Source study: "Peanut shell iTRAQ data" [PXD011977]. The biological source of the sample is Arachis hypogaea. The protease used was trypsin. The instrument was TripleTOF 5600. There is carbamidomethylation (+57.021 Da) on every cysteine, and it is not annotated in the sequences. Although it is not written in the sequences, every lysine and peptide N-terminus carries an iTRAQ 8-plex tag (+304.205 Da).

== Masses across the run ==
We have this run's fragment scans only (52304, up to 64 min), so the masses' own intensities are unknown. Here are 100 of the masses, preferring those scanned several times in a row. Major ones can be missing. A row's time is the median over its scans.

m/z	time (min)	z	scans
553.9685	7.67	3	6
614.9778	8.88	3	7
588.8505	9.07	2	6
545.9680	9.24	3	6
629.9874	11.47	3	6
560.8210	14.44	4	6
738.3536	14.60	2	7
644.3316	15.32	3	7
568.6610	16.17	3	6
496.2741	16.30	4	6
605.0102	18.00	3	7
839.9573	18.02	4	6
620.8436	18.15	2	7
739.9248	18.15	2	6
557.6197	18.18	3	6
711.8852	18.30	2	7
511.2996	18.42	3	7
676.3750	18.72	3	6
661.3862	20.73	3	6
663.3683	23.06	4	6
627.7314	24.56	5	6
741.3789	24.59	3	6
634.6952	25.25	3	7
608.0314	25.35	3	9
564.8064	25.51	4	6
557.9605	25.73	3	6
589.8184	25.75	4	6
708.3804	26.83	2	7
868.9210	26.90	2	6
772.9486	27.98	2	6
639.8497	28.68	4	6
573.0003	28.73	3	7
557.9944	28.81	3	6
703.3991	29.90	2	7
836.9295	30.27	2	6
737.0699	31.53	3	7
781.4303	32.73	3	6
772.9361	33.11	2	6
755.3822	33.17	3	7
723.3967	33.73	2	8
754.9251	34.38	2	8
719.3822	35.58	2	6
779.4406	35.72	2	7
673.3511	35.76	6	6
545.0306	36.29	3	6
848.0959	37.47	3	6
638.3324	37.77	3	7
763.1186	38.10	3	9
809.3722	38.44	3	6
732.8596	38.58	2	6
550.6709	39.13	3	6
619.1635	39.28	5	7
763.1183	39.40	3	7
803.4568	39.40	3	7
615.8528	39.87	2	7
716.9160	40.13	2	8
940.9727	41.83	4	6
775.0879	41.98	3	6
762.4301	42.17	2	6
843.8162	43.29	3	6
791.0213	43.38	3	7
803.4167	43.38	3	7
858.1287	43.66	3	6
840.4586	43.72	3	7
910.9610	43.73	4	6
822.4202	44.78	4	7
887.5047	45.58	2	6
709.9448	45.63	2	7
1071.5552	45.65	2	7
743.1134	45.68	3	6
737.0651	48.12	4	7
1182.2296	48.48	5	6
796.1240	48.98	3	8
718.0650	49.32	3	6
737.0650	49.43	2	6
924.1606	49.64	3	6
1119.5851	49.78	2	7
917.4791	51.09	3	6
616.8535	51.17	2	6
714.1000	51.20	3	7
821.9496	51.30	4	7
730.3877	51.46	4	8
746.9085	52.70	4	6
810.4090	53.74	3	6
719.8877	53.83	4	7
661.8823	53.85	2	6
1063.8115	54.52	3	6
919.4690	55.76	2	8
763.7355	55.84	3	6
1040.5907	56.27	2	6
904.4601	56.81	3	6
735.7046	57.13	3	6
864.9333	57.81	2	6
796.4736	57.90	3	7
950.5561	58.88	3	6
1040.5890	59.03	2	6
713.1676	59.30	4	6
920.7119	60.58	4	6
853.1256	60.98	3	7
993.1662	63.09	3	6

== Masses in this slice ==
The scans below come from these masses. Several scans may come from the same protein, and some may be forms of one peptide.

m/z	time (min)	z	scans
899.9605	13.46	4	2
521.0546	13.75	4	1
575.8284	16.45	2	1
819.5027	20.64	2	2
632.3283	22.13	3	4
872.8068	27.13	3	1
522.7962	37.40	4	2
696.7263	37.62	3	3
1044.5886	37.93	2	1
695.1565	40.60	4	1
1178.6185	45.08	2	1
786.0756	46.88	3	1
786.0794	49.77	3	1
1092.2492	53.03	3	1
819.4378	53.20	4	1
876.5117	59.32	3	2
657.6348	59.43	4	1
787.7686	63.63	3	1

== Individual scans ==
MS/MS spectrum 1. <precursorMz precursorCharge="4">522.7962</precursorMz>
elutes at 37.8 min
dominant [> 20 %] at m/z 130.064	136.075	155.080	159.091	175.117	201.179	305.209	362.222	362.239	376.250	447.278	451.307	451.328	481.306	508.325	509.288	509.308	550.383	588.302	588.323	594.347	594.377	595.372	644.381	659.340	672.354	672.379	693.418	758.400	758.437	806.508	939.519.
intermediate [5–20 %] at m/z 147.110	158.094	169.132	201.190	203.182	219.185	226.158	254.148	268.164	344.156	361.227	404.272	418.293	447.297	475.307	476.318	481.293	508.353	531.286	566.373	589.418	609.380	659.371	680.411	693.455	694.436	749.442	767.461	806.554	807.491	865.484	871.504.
Peak annotations:
  136.075 imm Y
  159.091 imm W
  226.158 y1(2+)
  254.148 GPV internal
  268.164 PLG internal
  305.209 whole tag
  362.239 b1
  451.307 y1
  481.306 a2
  509.308 b2
  609.380 y3
  644.381 a3
  672.354 b3
  680.411 y4
  749.442 y5-H2O
  767.461 y5
  939.519 b6
Top candidate: GFYPLGPVWSATGK (confidence 99%)
Another precursor seems to contribute: AAFVLVAGGLGER (3+), giving y1 175.117, y5 531.286, y7 659.340, b4 693.418, b5 806.508

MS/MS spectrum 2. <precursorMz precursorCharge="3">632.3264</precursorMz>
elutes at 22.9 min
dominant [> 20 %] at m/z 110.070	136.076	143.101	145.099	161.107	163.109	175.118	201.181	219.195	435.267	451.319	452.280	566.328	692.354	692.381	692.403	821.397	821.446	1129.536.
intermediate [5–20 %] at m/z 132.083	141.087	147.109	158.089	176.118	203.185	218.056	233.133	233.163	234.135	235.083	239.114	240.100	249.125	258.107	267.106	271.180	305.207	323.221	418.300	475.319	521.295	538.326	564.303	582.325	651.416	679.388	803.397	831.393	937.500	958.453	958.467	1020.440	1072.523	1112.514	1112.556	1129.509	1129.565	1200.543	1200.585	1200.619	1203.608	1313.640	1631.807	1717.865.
Peak annotations: no assignments
Top candidate: unassigned

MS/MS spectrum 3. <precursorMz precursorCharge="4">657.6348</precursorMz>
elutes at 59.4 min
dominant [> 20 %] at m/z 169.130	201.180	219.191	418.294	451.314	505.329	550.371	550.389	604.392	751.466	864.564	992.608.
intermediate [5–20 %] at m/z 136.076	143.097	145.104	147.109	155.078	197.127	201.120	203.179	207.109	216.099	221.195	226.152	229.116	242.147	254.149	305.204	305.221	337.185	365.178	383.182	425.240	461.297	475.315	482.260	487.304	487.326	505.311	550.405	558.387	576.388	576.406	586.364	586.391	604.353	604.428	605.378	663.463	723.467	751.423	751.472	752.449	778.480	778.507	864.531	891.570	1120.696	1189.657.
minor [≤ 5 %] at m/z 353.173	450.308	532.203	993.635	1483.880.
Peak annotations:
  197.127 PV internal
  216.099 QS internal
  229.116 LD internal
  254.149 GPV internal
  418.294 b1
  425.240 PVLD internal
  451.314 y1
  487.326 b2-H2O
  505.329 b2
  550.389 y2
  576.406 a3
  586.391 b3-H2O
  604.392 b3
  663.463 y3
  723.467 a4
  751.466 b4
  778.507 y4
  864.564 b5
  891.570 y5
  992.608 b6
Top candidate: LSVFLQQSFEGPVLDLVK (confidence 99%)

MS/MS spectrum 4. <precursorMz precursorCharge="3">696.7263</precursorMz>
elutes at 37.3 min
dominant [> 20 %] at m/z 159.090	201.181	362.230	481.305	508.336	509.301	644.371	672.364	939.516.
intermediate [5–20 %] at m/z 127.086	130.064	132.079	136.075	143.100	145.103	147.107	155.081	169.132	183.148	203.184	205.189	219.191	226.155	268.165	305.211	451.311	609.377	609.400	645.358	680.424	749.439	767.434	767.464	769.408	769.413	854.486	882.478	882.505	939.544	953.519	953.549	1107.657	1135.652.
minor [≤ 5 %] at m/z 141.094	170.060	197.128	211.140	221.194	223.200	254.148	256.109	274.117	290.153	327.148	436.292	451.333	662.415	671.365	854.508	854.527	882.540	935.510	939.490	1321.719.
The same neutral mass as scan 1, at another charge and at about the same time. Recurring here: scan 1's b1, b2, b3, b6, y1, y3, y4 and y5.
Peak annotations:
  127.086 GP-CO internal
  136.075 imm Y
  155.081 GP internal
  159.090 imm W
  169.132 PV-CO internal
  197.128 PV internal
  254.148 GPV internal
  256.109 WS-H2O internal
  268.165 PLG internal
  274.117 WS internal
  305.211 whole tag
  362.230 b1
  451.311 y1
  481.305 a2
  508.336 y2
  509.301 b2
  609.377 y3
  644.371 a3
  662.415 y4-H2O
  672.364 b3
  680.424 y4
  749.439 y5-H2O
  767.464 y5
  769.413 b4
  854.508 a5
  882.505 b5
  935.510 y6-H2O
  939.516 b6
  953.549 y6
  1135.652 b8
  1321.719 b9
Top candidate: GFYPLGPVWSATGK (confidence 99%)

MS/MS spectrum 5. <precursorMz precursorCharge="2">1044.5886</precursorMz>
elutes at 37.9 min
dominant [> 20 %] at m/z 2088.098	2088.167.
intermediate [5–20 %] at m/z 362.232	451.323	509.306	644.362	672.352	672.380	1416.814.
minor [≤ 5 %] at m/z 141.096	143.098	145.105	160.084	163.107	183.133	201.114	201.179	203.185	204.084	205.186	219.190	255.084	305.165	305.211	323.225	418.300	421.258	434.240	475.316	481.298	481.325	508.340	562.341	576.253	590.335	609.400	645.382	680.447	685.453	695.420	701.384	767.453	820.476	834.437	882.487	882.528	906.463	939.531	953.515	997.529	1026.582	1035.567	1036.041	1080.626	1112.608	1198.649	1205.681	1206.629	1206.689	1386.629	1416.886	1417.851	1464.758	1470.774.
Same neutral mass as scan 4, at another charge. The peaks in common include scan 4's b1, b2, b5, b6, y1, y2 and y5.
Peak annotations:
  305.211 whole tag
  362.232 b1
  451.323 y1
  481.298 a2
  508.340 y2
  509.306 b2
  644.362 a3
  767.453 y5
  882.487 b5
  939.531 b6
  1035.567 precursor-H2O(2+)
  1206.689 y9
  1416.814 y11
  2088.167 precursor
Top candidate: GFYPLGPVWSATGK (confidence 99%)

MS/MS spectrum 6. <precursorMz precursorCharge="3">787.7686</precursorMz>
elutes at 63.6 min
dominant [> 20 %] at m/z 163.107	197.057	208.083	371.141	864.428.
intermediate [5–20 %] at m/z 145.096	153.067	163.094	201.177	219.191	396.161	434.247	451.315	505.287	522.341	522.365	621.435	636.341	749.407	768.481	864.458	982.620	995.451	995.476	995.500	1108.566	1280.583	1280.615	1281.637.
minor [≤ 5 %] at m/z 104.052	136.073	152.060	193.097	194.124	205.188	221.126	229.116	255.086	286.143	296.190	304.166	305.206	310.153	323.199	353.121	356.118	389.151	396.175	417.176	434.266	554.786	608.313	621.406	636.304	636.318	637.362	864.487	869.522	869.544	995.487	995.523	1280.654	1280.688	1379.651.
Peak annotations:
  104.052 imm M
  434.247 b1
  451.315 y1
  505.287 b2
  522.365 y2
  621.435 y3
  636.341 b3
  749.407 b4
  768.481 y4
  864.458 b5
  869.544 y5
  982.620 y6
  995.487 b6
  1108.566 b7
  1280.615 b9
Top candidate: EAMLDMLGDVITFVAK (confidence 99%)

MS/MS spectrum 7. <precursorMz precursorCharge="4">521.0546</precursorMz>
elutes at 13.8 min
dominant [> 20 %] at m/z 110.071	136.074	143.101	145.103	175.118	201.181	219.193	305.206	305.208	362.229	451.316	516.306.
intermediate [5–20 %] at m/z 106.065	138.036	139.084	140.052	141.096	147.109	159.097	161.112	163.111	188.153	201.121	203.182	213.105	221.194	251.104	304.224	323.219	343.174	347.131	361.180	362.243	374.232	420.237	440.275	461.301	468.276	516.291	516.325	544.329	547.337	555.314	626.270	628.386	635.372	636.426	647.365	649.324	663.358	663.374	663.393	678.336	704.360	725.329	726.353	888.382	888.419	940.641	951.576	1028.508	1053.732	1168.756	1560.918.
Peak annotations:
  136.074 imm Y
  362.229 b1
  451.316 y1
  516.306 b3
  628.386 y6(2+)
  663.374 b4
  940.641 y3
  1028.508 b7
  1053.732 y4
  1168.756 y5
Top candidate: GPGFYSDIGKK (confidence 99%)

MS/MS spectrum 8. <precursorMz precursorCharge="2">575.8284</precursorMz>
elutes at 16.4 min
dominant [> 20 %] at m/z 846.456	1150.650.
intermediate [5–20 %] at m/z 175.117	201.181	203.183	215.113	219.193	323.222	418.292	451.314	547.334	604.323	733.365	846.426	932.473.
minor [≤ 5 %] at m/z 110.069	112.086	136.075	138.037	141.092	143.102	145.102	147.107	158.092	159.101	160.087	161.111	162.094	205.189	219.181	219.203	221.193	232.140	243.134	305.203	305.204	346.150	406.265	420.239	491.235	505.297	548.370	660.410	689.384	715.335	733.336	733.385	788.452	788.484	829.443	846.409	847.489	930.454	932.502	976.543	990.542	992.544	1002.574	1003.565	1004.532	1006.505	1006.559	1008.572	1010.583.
Peak annotations:
  112.086 imm R-NH3
  158.092 y1-NH3
  175.117 y1
  215.113 y2-NH3
  232.140 y2
  346.150 y3-NH3
  418.292 b1
  491.235 y4
  547.334 b2
  604.323 y5
  660.410 b3
  733.365 y6
  788.484 b4
  976.543 b6
  1150.650 precursor
Top candidate: LELQMGR (confidence 99%)

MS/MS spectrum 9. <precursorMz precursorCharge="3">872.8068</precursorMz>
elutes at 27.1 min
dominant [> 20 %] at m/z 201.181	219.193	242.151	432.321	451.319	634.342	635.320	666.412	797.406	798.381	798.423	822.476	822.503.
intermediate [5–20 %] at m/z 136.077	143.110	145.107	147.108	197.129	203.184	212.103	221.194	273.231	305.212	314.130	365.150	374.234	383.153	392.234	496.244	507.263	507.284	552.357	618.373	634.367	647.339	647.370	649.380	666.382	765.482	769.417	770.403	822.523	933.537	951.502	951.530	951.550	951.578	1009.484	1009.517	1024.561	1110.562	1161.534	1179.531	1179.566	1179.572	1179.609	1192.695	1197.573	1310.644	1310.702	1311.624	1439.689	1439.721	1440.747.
Peak annotations:
  136.077 imm Y
  305.212 whole tag
  374.234 y4-H2O(2+)
  451.319 y1
  552.357 y2
  634.342 b3
  649.380 y3-NH3
  666.412 y3
  765.482 y4
  769.417 a4
  797.406 b4
  822.503 y5
  933.537 y6-H2O
  951.550 y6
  1009.484 b6
  1179.566 b8-H2O
  1192.695 y8
  1197.573 b8
  1310.644 b9
Top candidate: SNQYPN[Deamidated]TSLIQIEGVNTK via the M+1 peak (confidence 90%)

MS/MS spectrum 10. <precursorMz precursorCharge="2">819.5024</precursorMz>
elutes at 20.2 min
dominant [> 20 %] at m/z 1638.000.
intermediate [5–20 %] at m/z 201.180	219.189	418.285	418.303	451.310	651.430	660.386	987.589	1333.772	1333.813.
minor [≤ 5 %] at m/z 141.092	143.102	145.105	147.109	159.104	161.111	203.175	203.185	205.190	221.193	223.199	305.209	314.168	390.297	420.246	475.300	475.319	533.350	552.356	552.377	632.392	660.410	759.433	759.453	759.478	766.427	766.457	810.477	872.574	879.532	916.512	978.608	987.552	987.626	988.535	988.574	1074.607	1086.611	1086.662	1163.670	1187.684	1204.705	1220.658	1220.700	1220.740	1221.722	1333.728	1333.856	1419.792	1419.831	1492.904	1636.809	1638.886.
Peak annotations:
  305.209 whole tag
  390.297 a1
  418.303 b1
  451.310 y1
  475.319 b2
  552.356 y2
  651.430 y3
  660.410 b4
  759.478 b5
  766.457 y4
  879.532 y5
  978.608 y6
  987.589 b7
  1086.662 b8
  1163.670 y8
  1187.684 b9
  1220.700 y9
  1638.000 precursor
Top candidate: IGGQVLDVTK (confidence 99%)

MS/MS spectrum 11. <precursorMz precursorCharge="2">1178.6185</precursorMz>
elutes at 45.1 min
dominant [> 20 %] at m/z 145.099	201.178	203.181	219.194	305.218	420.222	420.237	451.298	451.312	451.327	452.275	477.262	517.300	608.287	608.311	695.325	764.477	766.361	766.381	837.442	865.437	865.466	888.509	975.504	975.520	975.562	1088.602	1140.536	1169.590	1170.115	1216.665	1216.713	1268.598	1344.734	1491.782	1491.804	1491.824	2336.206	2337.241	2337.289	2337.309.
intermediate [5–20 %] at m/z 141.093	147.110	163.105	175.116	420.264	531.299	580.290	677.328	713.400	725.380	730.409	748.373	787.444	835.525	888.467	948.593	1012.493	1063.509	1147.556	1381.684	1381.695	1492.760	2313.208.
Peak annotations:
  175.116 y1
  420.237 b1
  477.262 b2
  517.300 y5
  608.311 b3
  677.328 b4-H2O
  695.325 b4
  713.400 y7-NH3
  730.409 y7
  748.373 b5-H2O
  766.361 b5
  787.444 y8
  837.442 a6
  865.437 b6
  888.467 y9
  975.520 y10
  1012.493 b7
  1088.602 y11
  1140.536 b8
  1169.590 precursor-H2O(2+)
  1170.115 precursor-NH3(2+)
  1216.665 y12
  1268.598 b9
  1344.734 y13
  1381.695 b10
  1491.782 y14
Top candidate: DGMSAVFQQLSTGNVTAGLR (confidence 99%)

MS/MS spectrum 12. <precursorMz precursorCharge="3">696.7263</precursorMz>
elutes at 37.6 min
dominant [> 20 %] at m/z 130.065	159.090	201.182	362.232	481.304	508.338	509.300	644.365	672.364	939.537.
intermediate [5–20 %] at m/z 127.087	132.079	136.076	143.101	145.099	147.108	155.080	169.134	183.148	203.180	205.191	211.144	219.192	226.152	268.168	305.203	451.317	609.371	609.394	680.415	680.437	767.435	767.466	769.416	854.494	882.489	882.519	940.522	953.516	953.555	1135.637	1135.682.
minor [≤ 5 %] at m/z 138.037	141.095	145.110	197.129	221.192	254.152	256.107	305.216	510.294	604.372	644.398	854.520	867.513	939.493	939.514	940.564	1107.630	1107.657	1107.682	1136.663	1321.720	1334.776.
Same precursor as scan 4 and at about the same time. Shared peaks include that scan's b6, b8, b9, y1, y2, y4, y5 and y6.
Peak annotations:
  127.087 GP-CO internal
  136.076 imm Y
  155.080 GP internal
  159.090 imm W
  169.134 PV-CO internal
  183.148 PL-CO internal
  197.129 PV internal
  211.144 PL internal
  305.203 y3(2+)
  362.232 b1
  451.317 y1
  481.304 a2
  508.338 y2
  509.300 b2
  609.394 y3
  644.365 a3
  672.364 b3
  680.415 y4
  767.466 y5
  769.416 b4
  882.489 b5
  939.514 b6
  953.555 y6
  1135.637 b8
  1321.720 b9
Top candidate: GFYPLGPVWSATGK (confidence 99%)

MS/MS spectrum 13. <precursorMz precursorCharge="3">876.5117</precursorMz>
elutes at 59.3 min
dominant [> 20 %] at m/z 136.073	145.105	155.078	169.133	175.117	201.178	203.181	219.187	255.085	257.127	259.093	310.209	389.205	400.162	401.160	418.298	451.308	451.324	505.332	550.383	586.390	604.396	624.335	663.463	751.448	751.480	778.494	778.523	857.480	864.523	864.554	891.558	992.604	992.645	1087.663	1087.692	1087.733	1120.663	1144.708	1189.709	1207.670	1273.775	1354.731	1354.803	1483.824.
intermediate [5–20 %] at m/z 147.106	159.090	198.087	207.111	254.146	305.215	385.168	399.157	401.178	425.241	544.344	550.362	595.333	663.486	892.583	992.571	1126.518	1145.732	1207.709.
Same neutral mass as scan 3, at another charge and at about the same time. Recurring here: that scan's b3, b4, b5, b6, y1, y2, y3 and y4.
Peak annotations:
  305.215 whole tag
  418.298 b1
  425.241 PVLD internal
  451.324 y1
  505.332 b2
  544.344 y7(2+)
  550.383 y2
  586.390 b3-H2O
  604.396 b3
  663.463 y3
  751.480 b4
  778.494 y4
  864.554 b5
  992.604 b6
  1087.692 y7
  1120.663 b7
  1144.708 y8
  1189.709 b8-H2O
  1207.709 b8
  1273.775 y9
  1483.824 b10
Top candidate: LSVFLQQSFEGPVLDLVK (confidence 99%)

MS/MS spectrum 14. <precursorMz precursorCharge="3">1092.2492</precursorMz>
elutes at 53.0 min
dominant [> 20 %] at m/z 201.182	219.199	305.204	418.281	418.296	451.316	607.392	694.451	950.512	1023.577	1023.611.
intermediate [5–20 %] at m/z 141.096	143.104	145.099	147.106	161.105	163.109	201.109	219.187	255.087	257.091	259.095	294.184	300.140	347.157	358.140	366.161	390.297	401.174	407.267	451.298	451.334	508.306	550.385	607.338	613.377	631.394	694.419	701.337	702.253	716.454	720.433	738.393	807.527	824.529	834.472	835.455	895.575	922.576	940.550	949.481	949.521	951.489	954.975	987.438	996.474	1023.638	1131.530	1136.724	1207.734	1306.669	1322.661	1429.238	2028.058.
Peak annotations:
  294.184 PPV internal
  358.140 PME internal
  390.297 a1
  407.267 PPVL internal
  418.296 b1
  451.316 y1
  550.385 y2
  694.451 y4
  807.527 y5
  895.575 b6
  954.975 y15(2+)
  1023.611 y7
  1207.734 y9
  1429.238 y24(2+)
Top candidate: IPPVLAELNDPMEDNDAITDISGVK (confidence 90%)

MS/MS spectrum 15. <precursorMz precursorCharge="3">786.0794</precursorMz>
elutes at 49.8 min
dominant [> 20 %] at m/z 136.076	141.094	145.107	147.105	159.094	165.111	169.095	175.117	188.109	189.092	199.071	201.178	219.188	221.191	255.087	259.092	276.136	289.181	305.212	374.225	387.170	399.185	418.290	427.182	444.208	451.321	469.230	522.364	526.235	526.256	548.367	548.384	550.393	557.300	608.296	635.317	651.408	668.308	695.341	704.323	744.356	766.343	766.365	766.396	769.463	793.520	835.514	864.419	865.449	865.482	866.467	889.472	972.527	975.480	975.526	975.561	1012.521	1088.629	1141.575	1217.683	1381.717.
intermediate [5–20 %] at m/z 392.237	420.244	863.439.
The same neutral mass as scan 11, in a different charge state, but 5 min later. Recurring here: that scan's b1, b3, b4, b5, b6, b10, y1 and y10.
Peak annotations:
  175.117 y1
  305.212 whole tag
  420.244 b1
  608.296 b3
  695.341 b4
  766.365 b5
  865.449 b6
  866.467 y17-NH3(2+)
  975.526 y10
  1012.521 b7
  1088.629 y11
  1381.717 b10
Top candidate: DGMSAVFQQLSTGNVTAGLR (confidence 90%)

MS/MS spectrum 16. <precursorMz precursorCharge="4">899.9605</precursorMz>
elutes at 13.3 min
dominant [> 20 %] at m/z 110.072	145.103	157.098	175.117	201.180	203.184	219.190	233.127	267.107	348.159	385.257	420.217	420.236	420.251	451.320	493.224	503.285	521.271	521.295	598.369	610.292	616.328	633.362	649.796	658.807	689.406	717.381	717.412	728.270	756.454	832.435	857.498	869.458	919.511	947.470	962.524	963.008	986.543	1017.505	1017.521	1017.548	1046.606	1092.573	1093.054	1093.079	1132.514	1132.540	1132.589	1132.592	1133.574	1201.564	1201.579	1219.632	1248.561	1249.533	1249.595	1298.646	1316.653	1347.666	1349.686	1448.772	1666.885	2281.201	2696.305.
Peak annotations:
  175.117 y1
  385.257 y3
  610.292 b9(2+)
  616.328 b3-NH3
  633.362 b3
  717.381 b4-NH3
  869.458 y18(2+)
  962.524 y20(2+)
  1017.521 b7
  1046.606 y10-NH3
  1092.573 y22(2+)
  1093.079 y22(2+) isotope
  1132.540 b8
  1132.589 y23-NH3(2+)
  1201.579 b9-H2O
  1298.646 b10-H2O
  1316.653 b10
  1666.885 y17
  2281.201 y23
Top candidate: GRDTPADDSPPPYSVASSSPSASPVTGPARPIR (confidence 90%)

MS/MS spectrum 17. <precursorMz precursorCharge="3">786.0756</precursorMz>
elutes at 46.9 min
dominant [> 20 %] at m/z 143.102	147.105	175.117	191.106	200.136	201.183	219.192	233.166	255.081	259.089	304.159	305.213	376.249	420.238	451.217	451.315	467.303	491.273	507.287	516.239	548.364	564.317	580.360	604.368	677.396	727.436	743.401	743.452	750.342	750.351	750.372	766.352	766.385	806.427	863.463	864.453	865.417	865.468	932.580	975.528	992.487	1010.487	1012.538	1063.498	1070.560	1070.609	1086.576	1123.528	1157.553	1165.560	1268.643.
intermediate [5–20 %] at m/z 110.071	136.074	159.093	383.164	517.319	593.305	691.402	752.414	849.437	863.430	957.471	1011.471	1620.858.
The same precursor as scan 15, but 3 min earlier. The peaks in common include scan 15's b1, y1 and y10.
Peak annotations:
  175.117 y1
  305.213 whole tag
  420.238 b1
  517.319 y5
  766.385 b5
  975.528 y10
  1070.609 y11-H2O
  1123.528 b8-NH3
  1268.643 b9
Top candidate: DGMSAVFQQLSTGNVTAGLR (confidence 90%)

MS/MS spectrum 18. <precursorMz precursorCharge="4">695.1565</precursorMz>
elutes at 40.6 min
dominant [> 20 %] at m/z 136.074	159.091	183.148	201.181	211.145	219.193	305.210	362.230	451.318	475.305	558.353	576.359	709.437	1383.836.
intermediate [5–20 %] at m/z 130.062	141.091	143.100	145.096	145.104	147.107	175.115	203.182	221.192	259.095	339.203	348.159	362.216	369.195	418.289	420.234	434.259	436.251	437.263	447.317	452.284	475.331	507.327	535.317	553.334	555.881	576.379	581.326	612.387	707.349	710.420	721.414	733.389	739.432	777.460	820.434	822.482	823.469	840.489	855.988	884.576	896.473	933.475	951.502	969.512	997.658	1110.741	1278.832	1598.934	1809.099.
Peak annotations:
  136.074 imm Y
  159.091 imm W
  305.210 whole tag
  339.203 PLQ internal
  362.230 b1
  447.317 a2
  558.353 b3-H2O
  576.359 b3
  612.387 y5
  709.437 y6
  721.414 b4-H2O
  739.432 b4
  777.460 TGWK internal
  822.482 b5-H2O
  840.489 b5
  951.502 b6-H2O
  969.512 b6
  1809.099 y13
Top candidate: GITYTEPLLTGWKPPLQVR (confidence 90%)

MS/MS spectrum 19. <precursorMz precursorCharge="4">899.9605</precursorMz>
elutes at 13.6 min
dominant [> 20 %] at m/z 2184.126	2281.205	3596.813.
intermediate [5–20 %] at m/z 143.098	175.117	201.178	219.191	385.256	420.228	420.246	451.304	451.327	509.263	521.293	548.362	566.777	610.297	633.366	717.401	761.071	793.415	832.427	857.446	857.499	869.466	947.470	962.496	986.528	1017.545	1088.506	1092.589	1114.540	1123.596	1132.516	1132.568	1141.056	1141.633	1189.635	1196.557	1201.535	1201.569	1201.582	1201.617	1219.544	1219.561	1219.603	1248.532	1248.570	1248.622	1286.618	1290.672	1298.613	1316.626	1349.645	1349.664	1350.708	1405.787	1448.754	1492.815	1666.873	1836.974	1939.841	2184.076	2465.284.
Same precursor as scan 16 and at about the same time. The peaks in common include scan 16's b9(2+), b10, y1, y3, y17, y18(2+), y22(2+) and y23.
Peak annotations:
  175.117 y1
  385.256 y3
  509.263 b7(2+)
  566.777 b8(2+)
  610.297 b9(2+)
  633.366 b3
  761.071 y23(3+)
  793.415 y24(3+)
  869.466 y18(2+)
  1017.545 b7
  1092.589 y22(2+)
  1114.540 b8-H2O
  1132.568 b8
  1189.635 y24(2+)
  1201.569 b9-H2O
  1219.603 b9
  1290.672 y26(2+)
  1298.613 b10-H2O
  1316.626 b10
  1405.787 y14
  1492.815 y15
  1666.873 y17
  1836.974 y19
  2184.126 y22
  2281.205 y23
  2465.284 y25
  3596.813 precursor
Top candidate: GRDTPADDSPPPYSVASSSPSASPVTGPARPIR (confidence 90%)

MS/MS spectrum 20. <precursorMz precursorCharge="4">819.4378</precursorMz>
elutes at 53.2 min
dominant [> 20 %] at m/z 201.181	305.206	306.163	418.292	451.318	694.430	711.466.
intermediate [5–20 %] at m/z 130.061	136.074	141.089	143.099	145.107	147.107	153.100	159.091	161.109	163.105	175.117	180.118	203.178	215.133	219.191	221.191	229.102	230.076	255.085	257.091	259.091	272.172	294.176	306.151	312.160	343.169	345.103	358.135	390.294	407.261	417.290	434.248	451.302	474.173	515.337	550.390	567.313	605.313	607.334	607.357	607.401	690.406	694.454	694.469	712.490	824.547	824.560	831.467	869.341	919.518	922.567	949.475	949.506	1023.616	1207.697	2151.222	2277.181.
The same neutral mass as scan 14, in a different charge state and at about the same time. The peaks in common include that scan's b1, y1, y2 and y7.
Peak annotations:
  345.103 DND internal
  390.294 a1
  407.261 PPVL internal
  418.292 b1
  451.318 y1
  550.390 y2
  607.401 y3
  694.430 y4
  711.466 b4
  824.560 b5
  922.567 y6
  1023.616 y7
  1207.697 y9
Top candidate: IPPVLAELNDPMEDNDAITDISGVK (confidence 90%)

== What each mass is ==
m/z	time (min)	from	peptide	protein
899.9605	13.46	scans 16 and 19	GRDTPADDSPPPYSVASSSPSASPVTGPARPIR	GB1/RHD3-type G domain-containing protein (A0A445DQX3)
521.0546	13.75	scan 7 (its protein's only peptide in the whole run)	GPGFYSDIGKK	Mitochondrial outer membrane protein porin (A0A445D9G4) (rests on one peptide)
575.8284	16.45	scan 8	LELQMGR	Adenylyl cyclase-associated protein (A0A445CE54)
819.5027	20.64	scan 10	IGGQVLDVTK	Adenylyl cyclase-associated protein (A0A445CE54)
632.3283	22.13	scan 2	unknown	-
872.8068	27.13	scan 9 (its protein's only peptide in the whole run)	SNQYPN[Deamidated]TSLIQIEGVNTK via the M+1 peak	60S ribosomal protein (A0A444YD31) (rests on one peptide)
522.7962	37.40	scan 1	GFYPLGPVWSATGK	Adenylyl cyclase-associated protein (A0A445CE54)
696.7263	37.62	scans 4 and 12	GFYPLGPVWSATGK	Adenylyl cyclase-associated protein (A0A445CE54)
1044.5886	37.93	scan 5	GFYPLGPVWSATGK	Adenylyl cyclase-associated protein (A0A445CE54)
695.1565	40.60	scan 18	GITYTEPLLTGWKPPLQVR	RNA helicase (A0A444YX96)
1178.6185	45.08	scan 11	DGMSAVFQQLSTGNVTAGLR	Adenylyl cyclase-associated protein (A0A445CE54)
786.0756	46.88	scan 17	DGMSAVFQQLSTGNVTAGLR	Adenylyl cyclase-associated protein (A0A445CE54)
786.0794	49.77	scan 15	DGMSAVFQQLSTGNVTAGLR	Adenylyl cyclase-associated protein (A0A445CE54)
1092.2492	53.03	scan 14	IPPVLAELNDPMEDNDAITDISGVK	RNA helicase (A0A444YX96)
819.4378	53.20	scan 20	IPPVLAELNDPMEDNDAITDISGVK	RNA helicase (A0A444YX96)
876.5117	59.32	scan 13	LSVFLQQSFEGPVLDLVK	GB1/RHD3-type G domain-containing protein (A0A445DQX3)
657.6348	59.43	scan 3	LSVFLQQSFEGPVLDLVK	GB1/RHD3-type G domain-containing protein (A0A445DQX3)
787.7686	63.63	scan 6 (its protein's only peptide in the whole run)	EAMLDMLGDVITFVAK	TOG domain-containing protein (A0A444Z259) (rests on one peptide)

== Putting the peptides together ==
- Scans 1, 4, 5, 8, 10, 11, 12, 15 and 17: 4 peptides of Adenylyl cyclase-associated protein (Ahy_A07g035569, A0A445CE54). These scans cover residues 66-75, 206-219, 254-273 and 313-319 of its 470 residues.
- Scans 3, 13, 16 and 19: 2 peptides of GB1/RHD3-type G domain-containing protein (Ahy_A03g011504, A0A445DQX3). These scans cover residues 8-40 and 482-499 of its 1060 residues.
- Scans 14, 18 and 20: 2 peptides of RNA helicase (Ahy_B05g073881, A0A444YX96). These scans cover residues 118-136 and 542-566 of its 609 residues.